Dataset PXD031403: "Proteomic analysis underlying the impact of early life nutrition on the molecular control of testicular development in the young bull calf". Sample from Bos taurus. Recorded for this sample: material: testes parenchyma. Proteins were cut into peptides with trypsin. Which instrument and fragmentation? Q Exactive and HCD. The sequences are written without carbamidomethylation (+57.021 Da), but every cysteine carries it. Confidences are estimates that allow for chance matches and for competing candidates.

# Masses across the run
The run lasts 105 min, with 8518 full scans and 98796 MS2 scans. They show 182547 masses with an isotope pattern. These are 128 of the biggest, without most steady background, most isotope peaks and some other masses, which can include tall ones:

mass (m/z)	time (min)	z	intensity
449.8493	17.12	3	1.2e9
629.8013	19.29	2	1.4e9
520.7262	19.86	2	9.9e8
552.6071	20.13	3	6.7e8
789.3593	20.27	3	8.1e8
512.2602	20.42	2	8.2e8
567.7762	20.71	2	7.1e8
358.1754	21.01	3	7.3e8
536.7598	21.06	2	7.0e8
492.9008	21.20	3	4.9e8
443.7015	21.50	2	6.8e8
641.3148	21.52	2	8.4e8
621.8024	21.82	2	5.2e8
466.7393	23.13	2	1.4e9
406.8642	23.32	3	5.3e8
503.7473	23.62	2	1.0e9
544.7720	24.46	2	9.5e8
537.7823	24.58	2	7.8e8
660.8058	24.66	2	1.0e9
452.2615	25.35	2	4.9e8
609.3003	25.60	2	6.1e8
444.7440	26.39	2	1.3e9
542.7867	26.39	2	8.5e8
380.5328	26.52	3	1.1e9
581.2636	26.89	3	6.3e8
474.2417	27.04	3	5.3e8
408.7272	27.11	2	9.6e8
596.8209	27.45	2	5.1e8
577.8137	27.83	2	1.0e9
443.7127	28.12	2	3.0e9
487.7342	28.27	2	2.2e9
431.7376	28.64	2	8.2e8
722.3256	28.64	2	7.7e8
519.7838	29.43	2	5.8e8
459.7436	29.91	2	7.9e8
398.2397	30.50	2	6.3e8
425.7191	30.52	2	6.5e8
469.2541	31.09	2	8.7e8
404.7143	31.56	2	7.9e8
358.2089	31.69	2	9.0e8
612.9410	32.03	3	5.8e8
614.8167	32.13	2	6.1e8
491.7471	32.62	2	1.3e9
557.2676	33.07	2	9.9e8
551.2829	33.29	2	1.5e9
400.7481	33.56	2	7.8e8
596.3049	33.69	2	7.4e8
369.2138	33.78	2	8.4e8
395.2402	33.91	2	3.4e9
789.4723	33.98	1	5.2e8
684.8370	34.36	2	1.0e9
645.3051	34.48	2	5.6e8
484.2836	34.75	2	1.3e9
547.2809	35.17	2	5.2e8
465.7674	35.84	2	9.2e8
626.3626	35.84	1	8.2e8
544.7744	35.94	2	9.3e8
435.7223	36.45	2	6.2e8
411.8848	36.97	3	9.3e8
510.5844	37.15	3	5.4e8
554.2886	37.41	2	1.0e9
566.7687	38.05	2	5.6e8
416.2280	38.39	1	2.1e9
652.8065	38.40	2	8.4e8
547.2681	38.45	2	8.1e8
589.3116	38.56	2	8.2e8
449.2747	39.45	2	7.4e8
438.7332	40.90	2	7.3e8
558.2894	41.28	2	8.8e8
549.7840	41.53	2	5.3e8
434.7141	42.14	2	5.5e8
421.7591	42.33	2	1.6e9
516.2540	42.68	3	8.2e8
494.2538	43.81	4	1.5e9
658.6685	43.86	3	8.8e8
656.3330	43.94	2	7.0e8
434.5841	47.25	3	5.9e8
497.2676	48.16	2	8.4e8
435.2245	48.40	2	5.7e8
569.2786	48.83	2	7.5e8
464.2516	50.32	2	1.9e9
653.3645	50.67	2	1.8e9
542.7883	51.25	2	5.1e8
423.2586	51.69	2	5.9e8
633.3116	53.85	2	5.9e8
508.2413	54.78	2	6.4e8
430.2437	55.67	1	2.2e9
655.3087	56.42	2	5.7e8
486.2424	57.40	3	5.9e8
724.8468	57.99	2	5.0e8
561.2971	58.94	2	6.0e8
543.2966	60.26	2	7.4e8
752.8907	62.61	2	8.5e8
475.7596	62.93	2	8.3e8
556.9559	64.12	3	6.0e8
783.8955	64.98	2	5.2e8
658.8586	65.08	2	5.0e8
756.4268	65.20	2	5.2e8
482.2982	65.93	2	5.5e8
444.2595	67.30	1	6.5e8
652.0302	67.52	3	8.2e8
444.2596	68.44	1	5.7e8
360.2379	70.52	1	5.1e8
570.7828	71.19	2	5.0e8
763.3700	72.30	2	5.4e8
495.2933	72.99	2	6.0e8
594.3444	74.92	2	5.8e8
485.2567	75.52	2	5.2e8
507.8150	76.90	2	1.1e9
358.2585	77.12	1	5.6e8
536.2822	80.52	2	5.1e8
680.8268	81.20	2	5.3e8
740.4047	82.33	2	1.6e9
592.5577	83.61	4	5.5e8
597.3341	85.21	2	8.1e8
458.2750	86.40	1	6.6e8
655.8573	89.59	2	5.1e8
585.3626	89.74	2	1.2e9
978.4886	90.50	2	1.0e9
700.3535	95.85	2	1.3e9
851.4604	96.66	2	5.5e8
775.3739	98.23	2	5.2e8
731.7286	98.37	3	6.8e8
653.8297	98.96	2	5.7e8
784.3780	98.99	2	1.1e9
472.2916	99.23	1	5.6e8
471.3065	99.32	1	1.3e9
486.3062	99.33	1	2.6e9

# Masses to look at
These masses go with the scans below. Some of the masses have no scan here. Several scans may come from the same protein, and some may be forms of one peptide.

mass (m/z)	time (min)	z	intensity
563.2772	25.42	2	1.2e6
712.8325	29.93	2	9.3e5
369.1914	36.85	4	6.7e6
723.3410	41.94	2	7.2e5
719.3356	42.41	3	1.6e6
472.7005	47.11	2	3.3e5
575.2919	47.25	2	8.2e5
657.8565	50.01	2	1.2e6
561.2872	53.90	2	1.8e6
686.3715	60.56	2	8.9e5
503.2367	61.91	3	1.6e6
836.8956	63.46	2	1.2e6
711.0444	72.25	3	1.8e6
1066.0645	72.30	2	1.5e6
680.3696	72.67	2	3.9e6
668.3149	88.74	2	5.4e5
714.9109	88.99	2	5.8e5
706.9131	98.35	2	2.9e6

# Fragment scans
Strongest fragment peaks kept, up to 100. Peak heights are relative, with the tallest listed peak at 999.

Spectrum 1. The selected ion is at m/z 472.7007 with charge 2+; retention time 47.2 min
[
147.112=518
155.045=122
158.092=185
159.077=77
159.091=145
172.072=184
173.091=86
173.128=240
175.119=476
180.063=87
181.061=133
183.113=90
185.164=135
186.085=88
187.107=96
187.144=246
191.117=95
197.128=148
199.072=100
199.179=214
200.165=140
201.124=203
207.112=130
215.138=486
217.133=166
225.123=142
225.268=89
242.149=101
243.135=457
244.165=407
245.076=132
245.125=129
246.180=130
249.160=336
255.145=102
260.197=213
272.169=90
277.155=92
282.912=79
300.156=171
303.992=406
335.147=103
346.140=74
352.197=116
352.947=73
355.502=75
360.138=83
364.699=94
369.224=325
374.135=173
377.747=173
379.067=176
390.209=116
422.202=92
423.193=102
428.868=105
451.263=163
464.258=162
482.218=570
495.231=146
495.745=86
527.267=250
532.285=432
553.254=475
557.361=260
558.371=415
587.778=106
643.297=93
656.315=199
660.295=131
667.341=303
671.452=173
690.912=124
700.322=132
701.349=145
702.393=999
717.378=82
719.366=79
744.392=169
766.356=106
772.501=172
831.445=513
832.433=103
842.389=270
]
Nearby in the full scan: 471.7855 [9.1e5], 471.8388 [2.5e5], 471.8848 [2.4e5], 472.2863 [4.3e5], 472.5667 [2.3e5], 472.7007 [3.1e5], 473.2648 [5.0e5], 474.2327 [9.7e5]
Assignments:
y1+: 175.12
y2+: 335.15
y3+: 482.22
y4+: 553.25
y5+: 700.32
b2+: 245.08
y1-NH3+: 158.09
b3-H2O+: 374.14
ID: EDFAFCR
Posterior probability: 0.90
Alternatives: nothing close
Protein: Lysosomal alpha-mannosidase (MAN2B1, Q29451)
Looks chimeric with: IEGLYPPR, charge 2, m/z 472.76; its peaks: b2+ 243.14, y2+ 272.17, b3+ 300.16, y3+ 369.22, y4+ 532.29, y6+ 702.39

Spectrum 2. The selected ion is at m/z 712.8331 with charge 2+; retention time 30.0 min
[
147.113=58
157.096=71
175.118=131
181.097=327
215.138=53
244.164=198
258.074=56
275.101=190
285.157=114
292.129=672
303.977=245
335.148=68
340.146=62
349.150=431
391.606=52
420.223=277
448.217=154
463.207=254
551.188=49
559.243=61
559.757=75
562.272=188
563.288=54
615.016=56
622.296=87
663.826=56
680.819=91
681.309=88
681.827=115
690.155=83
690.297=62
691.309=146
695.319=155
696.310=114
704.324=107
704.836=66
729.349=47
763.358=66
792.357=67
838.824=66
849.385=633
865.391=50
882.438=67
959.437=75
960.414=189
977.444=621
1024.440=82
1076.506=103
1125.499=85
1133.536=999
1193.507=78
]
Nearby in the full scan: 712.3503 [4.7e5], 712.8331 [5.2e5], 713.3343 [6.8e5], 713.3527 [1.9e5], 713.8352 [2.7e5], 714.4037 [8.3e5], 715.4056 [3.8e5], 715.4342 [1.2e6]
Assignments:
y1+: 175.12
y2+: 335.15
y4+: 463.21
y5+: 562.27
y6+: 691.31
y7+: 792.36
y8+: 849.39
y9+: 977.44
y10+: 1076.51
y11+: 1133.54
b2+: 292.13
b3+: 349.15
b4+: 448.22
y9-H2O+: 959.44
y9-NH3+: 960.41
y12-H2O++: 622.30
b2-NH3+: 275.10
b5-NH3+: 559.24
a4+: 420.22
p-NH3++: 704.32
internal GV: 157.10
internal QGV: 285.16
ID: YQGVQGTEVGACR
Posterior probability: 0.99
Alternatives: nothing close
Protein: Crystallin beta-gamma domain containing 3 (CRYBG3, G3MZ11)

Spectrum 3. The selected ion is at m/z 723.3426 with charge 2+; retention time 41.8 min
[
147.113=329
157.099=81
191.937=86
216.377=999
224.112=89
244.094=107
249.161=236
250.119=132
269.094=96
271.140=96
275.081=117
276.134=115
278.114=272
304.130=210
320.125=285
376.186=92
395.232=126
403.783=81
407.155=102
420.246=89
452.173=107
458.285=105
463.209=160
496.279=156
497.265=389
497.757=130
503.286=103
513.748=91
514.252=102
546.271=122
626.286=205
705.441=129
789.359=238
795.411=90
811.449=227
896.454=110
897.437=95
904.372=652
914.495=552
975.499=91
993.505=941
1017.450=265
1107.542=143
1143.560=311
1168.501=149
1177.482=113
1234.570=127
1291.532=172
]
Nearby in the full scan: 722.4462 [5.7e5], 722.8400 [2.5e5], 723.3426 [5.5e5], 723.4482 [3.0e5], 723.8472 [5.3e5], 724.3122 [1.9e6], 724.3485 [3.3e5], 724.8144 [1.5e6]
Assignments:
y1+: 147.11
y4+: 420.25
y7+: 795.41
y8+: 896.45
y9+: 993.51
y10+: 1107.54
b4+: 452.17
y9-H2O+: 975.50
b3-H2O+: 320.13
ID: SSYNPTNNFSSVK as its M+1 isotope
Posterior probability: 0.99
Alternatives: nothing close
Protein: Crystallin beta-gamma domain containing 3 (CRYBG3, G3MZ11)

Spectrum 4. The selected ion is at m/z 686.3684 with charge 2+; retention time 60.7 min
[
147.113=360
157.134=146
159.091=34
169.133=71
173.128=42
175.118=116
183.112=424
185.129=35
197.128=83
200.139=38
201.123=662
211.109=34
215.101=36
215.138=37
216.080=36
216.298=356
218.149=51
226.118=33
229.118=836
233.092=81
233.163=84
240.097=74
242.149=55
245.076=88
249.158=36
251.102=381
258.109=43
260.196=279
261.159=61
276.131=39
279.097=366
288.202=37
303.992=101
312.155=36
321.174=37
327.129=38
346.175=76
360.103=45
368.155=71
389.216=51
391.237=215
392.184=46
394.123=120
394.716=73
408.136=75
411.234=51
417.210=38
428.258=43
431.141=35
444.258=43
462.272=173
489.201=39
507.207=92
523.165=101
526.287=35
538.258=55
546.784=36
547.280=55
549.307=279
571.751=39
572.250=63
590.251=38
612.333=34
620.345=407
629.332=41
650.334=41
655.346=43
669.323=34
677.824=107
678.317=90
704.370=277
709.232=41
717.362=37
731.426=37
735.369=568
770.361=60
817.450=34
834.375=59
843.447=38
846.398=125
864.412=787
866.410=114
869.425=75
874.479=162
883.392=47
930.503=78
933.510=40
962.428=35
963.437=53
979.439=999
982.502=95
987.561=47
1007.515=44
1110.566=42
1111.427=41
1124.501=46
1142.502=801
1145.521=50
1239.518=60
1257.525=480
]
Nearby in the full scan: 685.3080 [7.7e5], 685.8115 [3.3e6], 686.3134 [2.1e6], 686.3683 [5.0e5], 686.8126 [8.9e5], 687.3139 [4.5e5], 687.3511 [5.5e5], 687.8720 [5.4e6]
Assignments:
y1+: 147.11
y2+: 260.20
y5+: 655.35
y6+: 770.36
y7+: 869.43
y9+: 1110.57
y10++: 629.33
b2+: 261.16
b3+: 389.22
b8+: 982.50
y9-H2O++: 546.78
b9-H2O++: 547.28
a2+: 233.16
ID: IFQLVDHEEIK as its M+1 isotope
Posterior probability: 0.55
Alternatives: nothing close
Protein: Crystallin beta-gamma domain containing 3 (CRYBG3, G3MZ11), if the peptide is right

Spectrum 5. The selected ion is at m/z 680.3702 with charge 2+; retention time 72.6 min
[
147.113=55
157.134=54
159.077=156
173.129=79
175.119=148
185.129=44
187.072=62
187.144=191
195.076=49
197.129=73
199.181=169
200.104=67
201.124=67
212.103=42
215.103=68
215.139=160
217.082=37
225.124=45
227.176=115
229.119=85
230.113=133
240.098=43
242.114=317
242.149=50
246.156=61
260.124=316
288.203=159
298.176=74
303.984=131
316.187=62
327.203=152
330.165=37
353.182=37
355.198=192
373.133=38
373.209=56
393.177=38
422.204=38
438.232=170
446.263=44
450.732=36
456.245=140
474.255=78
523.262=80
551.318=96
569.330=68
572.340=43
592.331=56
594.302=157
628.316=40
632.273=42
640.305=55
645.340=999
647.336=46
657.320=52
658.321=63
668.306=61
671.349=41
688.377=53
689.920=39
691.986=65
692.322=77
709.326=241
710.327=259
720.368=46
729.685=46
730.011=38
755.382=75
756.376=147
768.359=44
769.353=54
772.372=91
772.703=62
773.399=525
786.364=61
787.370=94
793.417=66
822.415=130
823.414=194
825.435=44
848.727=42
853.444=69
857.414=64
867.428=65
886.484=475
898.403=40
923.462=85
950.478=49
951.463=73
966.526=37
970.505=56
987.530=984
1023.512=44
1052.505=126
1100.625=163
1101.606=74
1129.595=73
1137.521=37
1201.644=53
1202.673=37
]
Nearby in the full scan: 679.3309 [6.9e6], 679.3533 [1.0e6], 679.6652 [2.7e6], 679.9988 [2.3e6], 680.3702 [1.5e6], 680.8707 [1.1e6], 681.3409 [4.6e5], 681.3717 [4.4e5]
Assignments:
y1+: 175.12
y2+: 288.20
y5+: 645.34
y6+: 773.40
y7+: 886.48
y8+: 987.53
y9+: 1100.63
b2+: 159.08
b3+: 260.12
b4+: 373.21
b5+: 474.26
y5-NH3+: 628.32
y6-H2O+: 755.38
y6-NH3+: 756.38
y8-NH3+: 970.51
y10-H2O++: 592.33
b3-H2O+: 242.11
b4-H2O+: 355.20
b5-H2O+: 456.25
b6-H2O+: 569.33
a5+: 446.26
internal TI-CO: 187.14
internal TI-H2O: 197.13
internal TI: 215.14
internal LQ: 242.15
internal TIT-H2O: 298.18
internal TIT: 316.19
ID: SATITLQPMEIR
Posterior probability: 0.99
Alternatives: nothing close
Protein: Lysosomal alpha-mannosidase (MAN2B1, Q29451)

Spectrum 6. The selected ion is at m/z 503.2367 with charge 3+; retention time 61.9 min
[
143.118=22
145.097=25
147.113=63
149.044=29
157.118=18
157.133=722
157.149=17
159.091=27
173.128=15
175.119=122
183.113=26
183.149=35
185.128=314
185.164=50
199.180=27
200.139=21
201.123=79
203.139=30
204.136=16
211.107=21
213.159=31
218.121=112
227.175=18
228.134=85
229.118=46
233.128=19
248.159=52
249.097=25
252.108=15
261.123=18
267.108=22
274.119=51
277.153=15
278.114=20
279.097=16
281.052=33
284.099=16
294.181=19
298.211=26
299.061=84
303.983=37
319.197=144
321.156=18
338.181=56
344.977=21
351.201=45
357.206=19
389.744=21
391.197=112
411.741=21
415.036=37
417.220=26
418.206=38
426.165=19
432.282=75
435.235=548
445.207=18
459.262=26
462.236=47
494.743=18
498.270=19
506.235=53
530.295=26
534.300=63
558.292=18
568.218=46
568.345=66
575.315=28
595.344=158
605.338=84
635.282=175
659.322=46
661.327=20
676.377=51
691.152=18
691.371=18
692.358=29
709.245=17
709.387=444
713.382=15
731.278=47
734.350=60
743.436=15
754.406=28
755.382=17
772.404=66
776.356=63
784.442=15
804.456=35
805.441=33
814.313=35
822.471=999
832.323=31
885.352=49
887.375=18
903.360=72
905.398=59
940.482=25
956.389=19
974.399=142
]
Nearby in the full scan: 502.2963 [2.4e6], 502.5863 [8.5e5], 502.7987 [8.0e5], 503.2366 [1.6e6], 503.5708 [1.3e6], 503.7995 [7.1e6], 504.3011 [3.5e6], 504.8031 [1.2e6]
Assignments:
y1+: 175.12
y2+: 338.18
y3+: 435.24
y3++: 218.12
y4+: 534.30
y5+: 605.34
y6+: 676.38
y8+: 940.48
b4+: 568.22
b5+: 731.28
b6+: 832.32
b7+: 903.36
b8+: 974.40
y2-NH3+: 321.16
y3-NH3+: 418.21
y8-NH3++: 462.24
b2-H2O+: 284.10
b6-H2O+: 814.31
b7-H2O+: 885.35
b8-H2O+: 956.39
a2+: 274.12
immonium W: 159.09
ID: DWEHYTAAVPYR
Posterior probability: 0.99
Alternatives: nothing close
Protein: 7-dehydrocholesterol reductase (DHCR7, Q5E9J5)
Looks chimeric with: AILNYIATK, charge 2, m/z 503.80; its peaks: y1+ 147.11, b2+ 185.13, y2+ 248.16, b3+ 298.21, y3+ 319.20, y4+ 432.28, b5+ 575.32, y5+ 595.34, y6+ 709.39, y7+ 822.47

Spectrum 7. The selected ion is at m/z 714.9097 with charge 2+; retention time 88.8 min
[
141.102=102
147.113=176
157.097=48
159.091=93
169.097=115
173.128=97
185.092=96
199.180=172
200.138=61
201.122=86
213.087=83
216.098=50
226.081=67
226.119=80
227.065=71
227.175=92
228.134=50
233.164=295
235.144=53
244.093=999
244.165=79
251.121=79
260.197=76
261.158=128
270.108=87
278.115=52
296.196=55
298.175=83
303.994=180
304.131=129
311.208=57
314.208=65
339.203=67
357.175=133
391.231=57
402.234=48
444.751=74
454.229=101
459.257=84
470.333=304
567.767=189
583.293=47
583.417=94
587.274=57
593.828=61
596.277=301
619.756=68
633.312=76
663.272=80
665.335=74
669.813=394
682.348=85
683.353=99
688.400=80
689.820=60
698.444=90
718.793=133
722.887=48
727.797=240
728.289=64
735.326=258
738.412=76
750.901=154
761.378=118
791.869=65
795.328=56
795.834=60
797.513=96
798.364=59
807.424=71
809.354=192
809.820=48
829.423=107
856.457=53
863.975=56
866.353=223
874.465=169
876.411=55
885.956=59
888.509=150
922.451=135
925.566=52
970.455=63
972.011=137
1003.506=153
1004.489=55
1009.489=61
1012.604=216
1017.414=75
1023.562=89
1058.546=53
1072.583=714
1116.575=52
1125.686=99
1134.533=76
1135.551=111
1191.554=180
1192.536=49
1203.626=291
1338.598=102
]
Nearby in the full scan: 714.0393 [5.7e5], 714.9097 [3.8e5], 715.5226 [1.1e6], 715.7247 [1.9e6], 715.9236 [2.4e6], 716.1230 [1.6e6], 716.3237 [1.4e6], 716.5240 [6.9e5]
Assignments:
y1+: 147.11
y2+: 260.20
y4+: 470.33
y5+: 583.42
y6+: 698.44
y7+: 797.51
y8+: 925.57
y9+: 1012.60
y10+: 1125.69
b2+: 157.10
b3+: 304.13
ID: VGM[+15.9949]LSQVDIPILK
Posterior probability: 0.90
Alternatives: nothing close
Protein: Crystallin beta-gamma domain containing 3 (CRYBG3, G3MZ11)
Looks chimeric with: LLSLELQEELSR, charge 2, m/z 715.40; its peaks: b2+ 227.18, b3+ 314.21, y6+ 761.38, y7+ 874.47, y8+ 1003.51, y10+ 1203.63

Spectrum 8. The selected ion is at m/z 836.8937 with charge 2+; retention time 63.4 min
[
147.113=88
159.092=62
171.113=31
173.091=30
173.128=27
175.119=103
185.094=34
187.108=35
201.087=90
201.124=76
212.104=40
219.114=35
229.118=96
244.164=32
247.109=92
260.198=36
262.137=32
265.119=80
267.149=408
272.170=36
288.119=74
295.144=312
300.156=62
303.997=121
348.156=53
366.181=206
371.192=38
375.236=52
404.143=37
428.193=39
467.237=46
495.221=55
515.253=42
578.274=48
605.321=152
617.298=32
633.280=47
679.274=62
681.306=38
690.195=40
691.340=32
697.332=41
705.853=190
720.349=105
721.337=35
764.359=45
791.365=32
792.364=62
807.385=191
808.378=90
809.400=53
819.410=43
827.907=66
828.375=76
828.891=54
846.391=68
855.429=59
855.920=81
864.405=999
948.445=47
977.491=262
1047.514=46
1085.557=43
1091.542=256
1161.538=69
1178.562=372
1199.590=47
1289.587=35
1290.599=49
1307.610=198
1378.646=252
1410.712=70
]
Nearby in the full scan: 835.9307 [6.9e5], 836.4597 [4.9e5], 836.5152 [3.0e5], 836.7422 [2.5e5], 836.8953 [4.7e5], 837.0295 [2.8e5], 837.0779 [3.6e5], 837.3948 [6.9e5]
Assignments:
y1+: 175.12
y3+: 375.24
y5+: 605.32
y6+: 720.35
y7+: 807.39
y8+: 864.41
y9+: 977.49
y10+: 1091.54
y11+: 1178.56
y12+: 1307.61
y13+: 1378.65
b2+: 295.14
b3+: 366.18
b4+: 495.22
y8-H2O+: 846.39
y11-NH3+: 1161.54
y12-H2O+: 1289.59
y13-NH3++: 681.31
b6-NH3+: 679.27
b7-H2O+: 791.37
b7-NH3+: 792.36
a2+: 267.15
p-NH3++: 828.38
internal LG: 171.11
internal AE-CO: 173.09
internal SI-CO: 173.13
internal AE: 201.09
internal SI: 201.12
internal FA: 219.11
internal AES: 288.12
internal FAE: 348.16
y12-H2O+ isotope: 1290.60
ID: FFAESNLGSDTESIR
Posterior probability: 0.99
Alternatives: nothing close
Protein: Crystallin beta-gamma domain containing 3 (CRYBG3, G3MZ11)

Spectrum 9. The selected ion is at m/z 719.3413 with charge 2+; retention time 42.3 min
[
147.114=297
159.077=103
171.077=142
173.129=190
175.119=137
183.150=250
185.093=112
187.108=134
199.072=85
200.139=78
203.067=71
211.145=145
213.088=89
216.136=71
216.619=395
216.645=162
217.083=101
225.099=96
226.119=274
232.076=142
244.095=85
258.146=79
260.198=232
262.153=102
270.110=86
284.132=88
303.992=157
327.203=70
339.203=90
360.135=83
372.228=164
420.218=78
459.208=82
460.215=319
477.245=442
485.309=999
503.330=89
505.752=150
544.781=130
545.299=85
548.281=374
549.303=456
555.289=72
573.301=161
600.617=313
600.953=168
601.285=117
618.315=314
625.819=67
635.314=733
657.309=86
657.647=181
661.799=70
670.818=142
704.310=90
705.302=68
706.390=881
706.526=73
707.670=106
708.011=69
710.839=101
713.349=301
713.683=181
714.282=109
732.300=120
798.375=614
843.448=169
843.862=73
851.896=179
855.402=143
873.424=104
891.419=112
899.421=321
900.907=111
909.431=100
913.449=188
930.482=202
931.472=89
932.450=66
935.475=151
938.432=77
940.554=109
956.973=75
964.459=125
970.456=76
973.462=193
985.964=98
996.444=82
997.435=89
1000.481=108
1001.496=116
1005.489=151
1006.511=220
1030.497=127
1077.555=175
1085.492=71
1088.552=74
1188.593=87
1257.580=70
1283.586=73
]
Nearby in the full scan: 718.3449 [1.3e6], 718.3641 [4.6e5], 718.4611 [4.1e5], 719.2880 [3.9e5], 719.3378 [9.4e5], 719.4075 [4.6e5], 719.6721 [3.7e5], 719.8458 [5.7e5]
Assignments:
y1+: 175.12
y2+: 262.15
y6+: 706.39
y7+: 843.45
y8+: 930.48
y10+: 1088.55
y10++: 544.78
y11++: 618.32
b2+: 203.07
b7+: 732.30
y8-NH3+: 913.45
b7-H2O+: 714.28
p-NH3++: 710.84
ID: SDFSASHPTFVSR
Posterior probability: 0.99
Alternatives: nothing close
Protein: Crystallin beta-gamma domain containing 3 (CRYBG3, G3MZ11)
Looks chimeric with: ASESSKPWPDATTYSAGSASR, charge 3, m/z 719.33; its peaks: b2+ 159.08, y4+ 420.22, y5+ 477.25, y6+ 548.28, y7+ 635.31, y8+ 798.38, y9+ 899.42, b10+ 1085.49, b12+ 1257.58, y13+ 1283.59

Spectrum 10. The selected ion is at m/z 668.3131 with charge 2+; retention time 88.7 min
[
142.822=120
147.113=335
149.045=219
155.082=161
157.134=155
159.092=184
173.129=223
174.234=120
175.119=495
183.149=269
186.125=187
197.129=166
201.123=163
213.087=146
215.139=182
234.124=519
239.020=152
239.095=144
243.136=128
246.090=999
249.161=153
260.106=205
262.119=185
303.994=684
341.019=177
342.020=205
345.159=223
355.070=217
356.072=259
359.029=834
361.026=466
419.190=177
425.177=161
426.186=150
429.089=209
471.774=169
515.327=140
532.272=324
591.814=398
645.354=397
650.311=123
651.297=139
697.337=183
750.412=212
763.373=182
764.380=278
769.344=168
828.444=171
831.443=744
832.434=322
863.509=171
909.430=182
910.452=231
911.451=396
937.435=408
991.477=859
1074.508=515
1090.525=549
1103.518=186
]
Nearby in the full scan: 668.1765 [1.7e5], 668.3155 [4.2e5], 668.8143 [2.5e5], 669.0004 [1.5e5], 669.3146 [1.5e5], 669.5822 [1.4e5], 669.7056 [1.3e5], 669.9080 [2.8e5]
Assignments:
y1+: 175.12
y3+: 419.19
y4+: 532.27
y5+: 645.35
y6+: 831.44
y7+: 991.48
y8+: 1090.53
b2+: 246.09
b3+: 345.16
immonium W: 159.09
ID: MNVCWLLEDR
Posterior probability: 0.99
Alternatives: nothing close
Protein: Crystallin beta-gamma domain containing 3 (CRYBG3, G3MZ11)

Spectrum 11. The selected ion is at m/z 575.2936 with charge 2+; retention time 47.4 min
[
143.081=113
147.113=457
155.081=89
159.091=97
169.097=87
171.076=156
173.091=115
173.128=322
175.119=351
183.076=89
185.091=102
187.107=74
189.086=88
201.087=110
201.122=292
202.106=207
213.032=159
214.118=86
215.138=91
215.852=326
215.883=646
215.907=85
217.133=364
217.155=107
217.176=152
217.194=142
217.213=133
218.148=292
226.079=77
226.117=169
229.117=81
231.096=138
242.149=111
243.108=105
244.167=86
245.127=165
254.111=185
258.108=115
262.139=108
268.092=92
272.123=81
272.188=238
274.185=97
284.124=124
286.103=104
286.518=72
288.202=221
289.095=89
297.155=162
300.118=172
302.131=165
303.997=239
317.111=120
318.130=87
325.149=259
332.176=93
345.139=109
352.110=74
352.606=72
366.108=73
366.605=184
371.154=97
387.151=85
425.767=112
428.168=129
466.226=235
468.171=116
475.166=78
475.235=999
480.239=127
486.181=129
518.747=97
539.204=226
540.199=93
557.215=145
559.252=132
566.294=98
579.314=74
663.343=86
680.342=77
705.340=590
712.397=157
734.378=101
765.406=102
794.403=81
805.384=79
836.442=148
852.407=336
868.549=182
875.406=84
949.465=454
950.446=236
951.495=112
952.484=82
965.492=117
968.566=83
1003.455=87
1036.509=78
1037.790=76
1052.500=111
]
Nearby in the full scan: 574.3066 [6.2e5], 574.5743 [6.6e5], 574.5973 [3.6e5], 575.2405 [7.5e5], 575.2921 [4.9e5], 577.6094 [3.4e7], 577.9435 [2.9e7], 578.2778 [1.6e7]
Assignments:
y1+: 147.11
y2+: 262.14
y6+: 705.34
y7+: 852.41
y8+: 949.47
y8++: 475.24
y9+: 1036.51
y9++: 518.75
b2+: 201.12
b9+: 1003.46
y8-H2O++: 466.23
a2+: 173.13
p-H2O++: 566.29
internal TEN: 345.14
ID: LSPFTENVDK
Posterior probability: 0.99
Alternatives: nothing close
Protein: Crystallin beta-gamma domain containing 3 (CRYBG3, G3MZ11)

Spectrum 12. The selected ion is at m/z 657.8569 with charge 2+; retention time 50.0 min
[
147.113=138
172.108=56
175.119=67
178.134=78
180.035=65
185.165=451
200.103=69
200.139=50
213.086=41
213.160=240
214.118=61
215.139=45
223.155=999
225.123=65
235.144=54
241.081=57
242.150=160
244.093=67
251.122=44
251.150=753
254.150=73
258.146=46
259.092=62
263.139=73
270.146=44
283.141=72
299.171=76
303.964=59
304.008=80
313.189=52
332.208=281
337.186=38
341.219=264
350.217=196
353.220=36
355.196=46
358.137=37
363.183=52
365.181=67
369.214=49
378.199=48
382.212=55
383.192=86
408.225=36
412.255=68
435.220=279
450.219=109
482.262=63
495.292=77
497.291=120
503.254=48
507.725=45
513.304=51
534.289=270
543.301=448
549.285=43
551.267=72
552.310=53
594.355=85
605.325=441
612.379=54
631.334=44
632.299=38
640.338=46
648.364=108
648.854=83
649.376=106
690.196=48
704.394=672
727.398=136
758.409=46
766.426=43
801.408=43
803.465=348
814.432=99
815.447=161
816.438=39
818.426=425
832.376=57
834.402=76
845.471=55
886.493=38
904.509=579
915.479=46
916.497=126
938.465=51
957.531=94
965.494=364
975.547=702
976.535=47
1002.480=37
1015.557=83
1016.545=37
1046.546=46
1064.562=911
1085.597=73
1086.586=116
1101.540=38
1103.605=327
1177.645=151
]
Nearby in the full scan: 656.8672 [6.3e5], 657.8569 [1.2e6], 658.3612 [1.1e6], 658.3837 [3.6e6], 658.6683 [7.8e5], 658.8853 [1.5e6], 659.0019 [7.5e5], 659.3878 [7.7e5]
Assignments:
y1+: 147.11
y3+: 363.18
y4+: 450.22
y5+: 549.29
y8+: 818.43
y9+: 965.49
y10+: 1064.56
y11+: 1177.65
b2+: 251.15
b3+: 350.22
b4+: 497.29
b7+: 766.43
y2-H2O+: 258.15
y10-H2O+: 1046.55
b3-H2O+: 332.21
a2+: 223.16
p-H2O++: 648.85
internal PTA: 270.15
internal PTAV: 369.21
ID: HIVFPTAVSSEK
Posterior probability: 0.99
Alternatives: nothing close
Protein: Crystallin beta-gamma domain containing 3 (CRYBG3, G3MZ11)
Looks chimeric with: VLQATVVAVGSGSK, charge 2, m/z 658.38; its peaks: b2+ 213.16, b3+ 341.22, y4+ 378.20, b4+ 412.26, y5+ 435.22, b5+ 513.30, y6+ 534.29, y7+ 605.33, y8+ 704.39, y9+ 803.47, y10+ 904.51, y11+ 975.55, y12+ 1103.61

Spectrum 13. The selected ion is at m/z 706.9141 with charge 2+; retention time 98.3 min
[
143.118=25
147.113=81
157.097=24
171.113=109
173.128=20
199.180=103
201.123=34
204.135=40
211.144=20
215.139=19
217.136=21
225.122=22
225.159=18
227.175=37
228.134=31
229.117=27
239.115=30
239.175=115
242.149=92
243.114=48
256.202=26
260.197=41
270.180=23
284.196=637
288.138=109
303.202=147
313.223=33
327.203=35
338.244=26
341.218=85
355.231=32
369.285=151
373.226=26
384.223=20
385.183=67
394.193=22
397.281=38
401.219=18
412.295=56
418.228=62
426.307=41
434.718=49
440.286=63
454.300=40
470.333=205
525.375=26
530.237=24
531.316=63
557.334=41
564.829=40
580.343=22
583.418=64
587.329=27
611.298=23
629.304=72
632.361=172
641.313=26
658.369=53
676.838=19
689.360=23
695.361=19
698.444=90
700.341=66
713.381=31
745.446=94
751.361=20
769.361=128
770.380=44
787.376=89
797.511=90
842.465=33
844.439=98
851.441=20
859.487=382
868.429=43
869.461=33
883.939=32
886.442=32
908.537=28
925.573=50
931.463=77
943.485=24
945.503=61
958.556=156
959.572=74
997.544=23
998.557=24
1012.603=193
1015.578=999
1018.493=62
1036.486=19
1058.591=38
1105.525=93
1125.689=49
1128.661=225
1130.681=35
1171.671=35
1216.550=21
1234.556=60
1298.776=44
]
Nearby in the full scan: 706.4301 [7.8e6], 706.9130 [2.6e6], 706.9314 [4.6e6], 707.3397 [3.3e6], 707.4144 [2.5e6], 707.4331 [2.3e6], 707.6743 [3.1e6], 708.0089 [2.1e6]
Relative to scan 7, the neutral mass is about 15.99 Da lighter. The peaks in common include scan 7's y2+, y4+, y5+, y6+, y7+, y8+, y9+ and y10+. Shifted by that mass: scan 7's b3+ to 288.14.
Assignments:
y1+: 147.11
y2+: 260.20
y4+: 470.33
y5+: 583.42
y6+: 698.44
y7+: 797.51
y8+: 925.57
y9+: 1012.60
y10+: 1125.69
b2+: 157.10
b3+: 288.14
b4+: 401.22
b9+: 943.49
y8-NH3+: 908.54
a4+: 373.23
ID: VGMLSQVDIPILK
Posterior probability: 0.99
Alternatives: nothing close
Protein: Crystallin beta-gamma domain containing 3 (CRYBG3, G3MZ11)
Looks chimeric with: LGLIGVNLTLDGVK, charge 2, m/z 706.43; its peaks: b2+ 171.11, b3+ 284.20, y3+ 303.20, b4+ 397.28, y4+ 418.23, b5+ 454.30, y5+ 531.32, y6+ 632.36, y7+ 745.45, y8+ 859.49, y9+ 958.56, y10+ 1015.58, y11+ 1128.66

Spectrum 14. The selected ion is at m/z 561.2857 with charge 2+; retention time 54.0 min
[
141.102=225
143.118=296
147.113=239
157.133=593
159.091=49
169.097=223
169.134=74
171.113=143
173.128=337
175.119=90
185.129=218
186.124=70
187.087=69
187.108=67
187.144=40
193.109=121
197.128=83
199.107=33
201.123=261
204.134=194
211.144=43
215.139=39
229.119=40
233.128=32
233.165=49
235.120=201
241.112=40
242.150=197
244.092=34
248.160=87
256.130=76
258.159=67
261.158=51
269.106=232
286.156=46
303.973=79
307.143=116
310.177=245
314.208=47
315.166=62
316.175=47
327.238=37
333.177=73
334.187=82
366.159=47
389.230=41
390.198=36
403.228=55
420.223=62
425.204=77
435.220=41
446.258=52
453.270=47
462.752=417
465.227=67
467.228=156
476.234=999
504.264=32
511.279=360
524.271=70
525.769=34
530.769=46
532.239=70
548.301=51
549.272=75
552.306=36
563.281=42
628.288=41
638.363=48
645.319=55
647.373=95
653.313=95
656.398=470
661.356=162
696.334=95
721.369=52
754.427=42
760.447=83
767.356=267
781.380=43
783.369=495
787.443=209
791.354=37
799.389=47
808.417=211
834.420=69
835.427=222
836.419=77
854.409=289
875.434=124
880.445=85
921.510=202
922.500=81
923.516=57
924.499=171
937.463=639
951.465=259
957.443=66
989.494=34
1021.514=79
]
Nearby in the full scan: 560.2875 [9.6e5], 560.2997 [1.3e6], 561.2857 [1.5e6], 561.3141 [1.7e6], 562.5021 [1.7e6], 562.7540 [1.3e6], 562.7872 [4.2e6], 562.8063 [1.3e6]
Assignments:
y1+: 147.11
y2+: 307.14
y3+: 420.22
y4+: 549.27
y5+: 696.33
y6+: 783.37
y7+: 854.41
y8+: 951.47
y8++: 476.23
y9++: 525.77
b2+: 171.11
y4-NH3+: 532.24
y8-H2O++: 467.23
b9-H2O+: 957.44
a2+: 143.12
internal PAS: 256.13
ID: AVPASFEICK
Posterior probability: 0.99
Alternatives: nothing close
Protein: Crystallin beta-gamma domain containing 3 (CRYBG3, G3MZ11)
Looks chimeric with: ALGLNEVDYK, charge 2, m/z 561.30; its peaks: b2+ 185.13, b3+ 242.15, y2+ 310.18, y3+ 425.20, y4+ 524.27, y5+ 653.31, y6+ 767.36, y7+ 880.45, y8+ 937.46

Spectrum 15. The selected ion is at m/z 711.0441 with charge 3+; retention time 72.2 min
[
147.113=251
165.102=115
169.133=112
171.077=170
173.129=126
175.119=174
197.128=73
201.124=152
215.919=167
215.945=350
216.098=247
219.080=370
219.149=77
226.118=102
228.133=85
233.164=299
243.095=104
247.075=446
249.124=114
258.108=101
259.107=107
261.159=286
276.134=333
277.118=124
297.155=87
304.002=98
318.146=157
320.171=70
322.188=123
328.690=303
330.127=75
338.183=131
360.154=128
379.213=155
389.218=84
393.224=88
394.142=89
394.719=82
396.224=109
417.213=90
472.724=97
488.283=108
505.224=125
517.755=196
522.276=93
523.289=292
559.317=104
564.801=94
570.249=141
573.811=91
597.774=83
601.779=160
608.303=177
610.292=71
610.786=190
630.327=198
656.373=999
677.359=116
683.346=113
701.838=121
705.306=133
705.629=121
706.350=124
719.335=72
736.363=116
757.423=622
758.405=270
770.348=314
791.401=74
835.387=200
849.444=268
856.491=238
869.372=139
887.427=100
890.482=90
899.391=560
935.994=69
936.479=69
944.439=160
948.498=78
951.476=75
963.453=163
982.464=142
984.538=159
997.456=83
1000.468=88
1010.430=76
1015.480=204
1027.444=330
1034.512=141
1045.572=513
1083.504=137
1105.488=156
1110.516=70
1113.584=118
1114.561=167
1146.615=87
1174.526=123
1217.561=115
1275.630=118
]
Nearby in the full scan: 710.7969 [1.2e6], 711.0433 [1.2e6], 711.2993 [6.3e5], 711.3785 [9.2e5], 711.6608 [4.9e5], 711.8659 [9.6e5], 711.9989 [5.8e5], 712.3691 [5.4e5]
Assignments:
y1+: 147.11
y5+: 488.28
y6+: 559.32
y7+: 656.37
y7++: 328.69
y8+: 757.42
y8++: 379.21
y9+: 856.49
y11+: 984.54
y12+: 1113.58
y20++: 935.99
b2+: 261.16
b6+: 677.36
b8+: 791.40
b9+: 890.48
b13+: 1275.63
y7-NH3++: 320.17
a2+: 233.16
internal PAG: 226.12
internal GAV: 228.13
internal EGA: 258.11
internal PAGA: 297.16
internal PGY: 318.15
internal PAGAV: 396.22
internal PGYV: 417.21
ID: FLPGYVGGVQEGAVTPAGAVNK
Posterior probability: 0.99
Alternatives: nothing close
Protein: 7-dehydrocholesterol reductase (DHCR7, Q5E9J5)
Looks chimeric with: DMFQETM[+15.9949]EAFR, charge 2, m/z 710.80; its peaks: y1+ 175.12, b2+ 247.08, y2+ 322.19, y3+ 393.22, b3+ 394.14, y6+ 770.35, y7+ 899.39, y8+ 1027.44, y9+ 1174.53

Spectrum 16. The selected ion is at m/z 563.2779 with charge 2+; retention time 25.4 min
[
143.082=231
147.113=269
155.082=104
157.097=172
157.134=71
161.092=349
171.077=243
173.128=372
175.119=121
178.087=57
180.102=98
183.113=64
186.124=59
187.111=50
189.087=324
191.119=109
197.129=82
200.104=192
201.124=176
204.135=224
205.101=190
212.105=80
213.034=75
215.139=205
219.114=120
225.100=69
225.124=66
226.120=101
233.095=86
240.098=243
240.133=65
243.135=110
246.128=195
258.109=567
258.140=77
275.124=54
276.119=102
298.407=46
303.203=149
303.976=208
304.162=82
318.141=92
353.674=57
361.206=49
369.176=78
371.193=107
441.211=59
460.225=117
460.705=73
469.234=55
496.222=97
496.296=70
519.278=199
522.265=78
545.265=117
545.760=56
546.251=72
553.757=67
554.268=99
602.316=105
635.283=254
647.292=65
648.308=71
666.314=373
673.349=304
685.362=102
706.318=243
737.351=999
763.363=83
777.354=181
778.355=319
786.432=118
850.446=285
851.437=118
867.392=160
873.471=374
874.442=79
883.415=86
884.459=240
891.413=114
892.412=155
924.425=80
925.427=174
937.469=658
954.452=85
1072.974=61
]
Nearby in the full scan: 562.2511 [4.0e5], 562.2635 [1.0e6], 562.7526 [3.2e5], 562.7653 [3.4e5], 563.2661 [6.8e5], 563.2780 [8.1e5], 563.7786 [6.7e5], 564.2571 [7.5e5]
Assignments:
y1+: 147.11
y2+: 204.14
y3+: 303.20
y5+: 519.28
y6+: 666.31
y7+: 737.35
y7++: 369.18
y9+: 937.47
y9++: 469.23
b2+: 189.09
b3+: 276.12
y2-H2O+: 186.12
y2-NH3+: 187.11
y6-CH4SO+: 602.32
y6-H2O+: 648.31
y7-CH4SO+: 673.35
y8-CH4SO+: 786.43
y9-CH4SO+: 873.47
b2-H2O+: 171.08
b3-H2O+: 258.11
b4-H2O+: 371.19
a2+: 161.09
p-H2O++: 554.27
ID: STSLAM[+15.9949]SEVGK
Posterior probability: 0.99
Alternatives: nothing close
Protein: Crystallin beta-gamma domain containing 3 (CRYBG3, G3MZ11)

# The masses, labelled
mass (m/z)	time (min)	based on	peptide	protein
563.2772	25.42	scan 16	STSLAM[+15.9949]SEVGK	CRYBG3
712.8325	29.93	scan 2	YQGVQGTEVGACR	CRYBG3
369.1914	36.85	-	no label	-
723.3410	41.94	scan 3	SSYNPTNNFSSVK as its M+1 isotope	CRYBG3
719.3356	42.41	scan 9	SDFSASHPTFVSR	CRYBG3
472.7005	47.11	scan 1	EDFAFCR	MAN2B1
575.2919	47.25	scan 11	LSPFTENVDK	CRYBG3
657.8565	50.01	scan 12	HIVFPTAVSSEK	CRYBG3
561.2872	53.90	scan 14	AVPASFEICK	CRYBG3
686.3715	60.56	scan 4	IFQLVDHEEIK as its M+1 isotope (uncertain)	CRYBG3, if the peptide is right
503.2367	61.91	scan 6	DWEHYTAAVPYR	DHCR7
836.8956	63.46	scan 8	FFAESNLGSDTESIR	CRYBG3
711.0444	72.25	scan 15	FLPGYVGGVQEGAVTPAGAVNK	DHCR7
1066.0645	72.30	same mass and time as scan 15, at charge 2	FLPGYVGGVQEGAVTPAGAVNK	DHCR7
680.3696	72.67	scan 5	SATITLQPMEIR	MAN2B1
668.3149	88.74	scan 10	MNVCWLLEDR	CRYBG3
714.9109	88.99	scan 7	VGM[+15.9949]LSQVDIPILK	CRYBG3
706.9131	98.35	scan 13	VGMLSQVDIPILK	CRYBG3

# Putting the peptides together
- Scans 1 and 5: 2 peptides of Lysosomal alpha-mannosidase (MAN2B1, Q29451). These scans cover residues 490-496 and 976-987 of its 999 residues.
- Scans 2, 3, 7, 8, 9, 10, 11, 12, 13, 14 and 16: 10 peptides of Crystallin beta-gamma domain containing 3 (CRYBG3, G3MZ11). These scans cover residues 638-663, 900-912, 1053-1065, 1275-1284, 1356-1370, 1491-1501, 1744-1753, 1787-1798 and 2208-2217 of its 2903 residues. Scan 4 may belong here too.
- Scans 6 and 15: 2 peptides of 7-dehydrocholesterol reductase (DHCR7, Q5E9J5). These scans cover residues 121-142 and 458-469 of its 475 residues.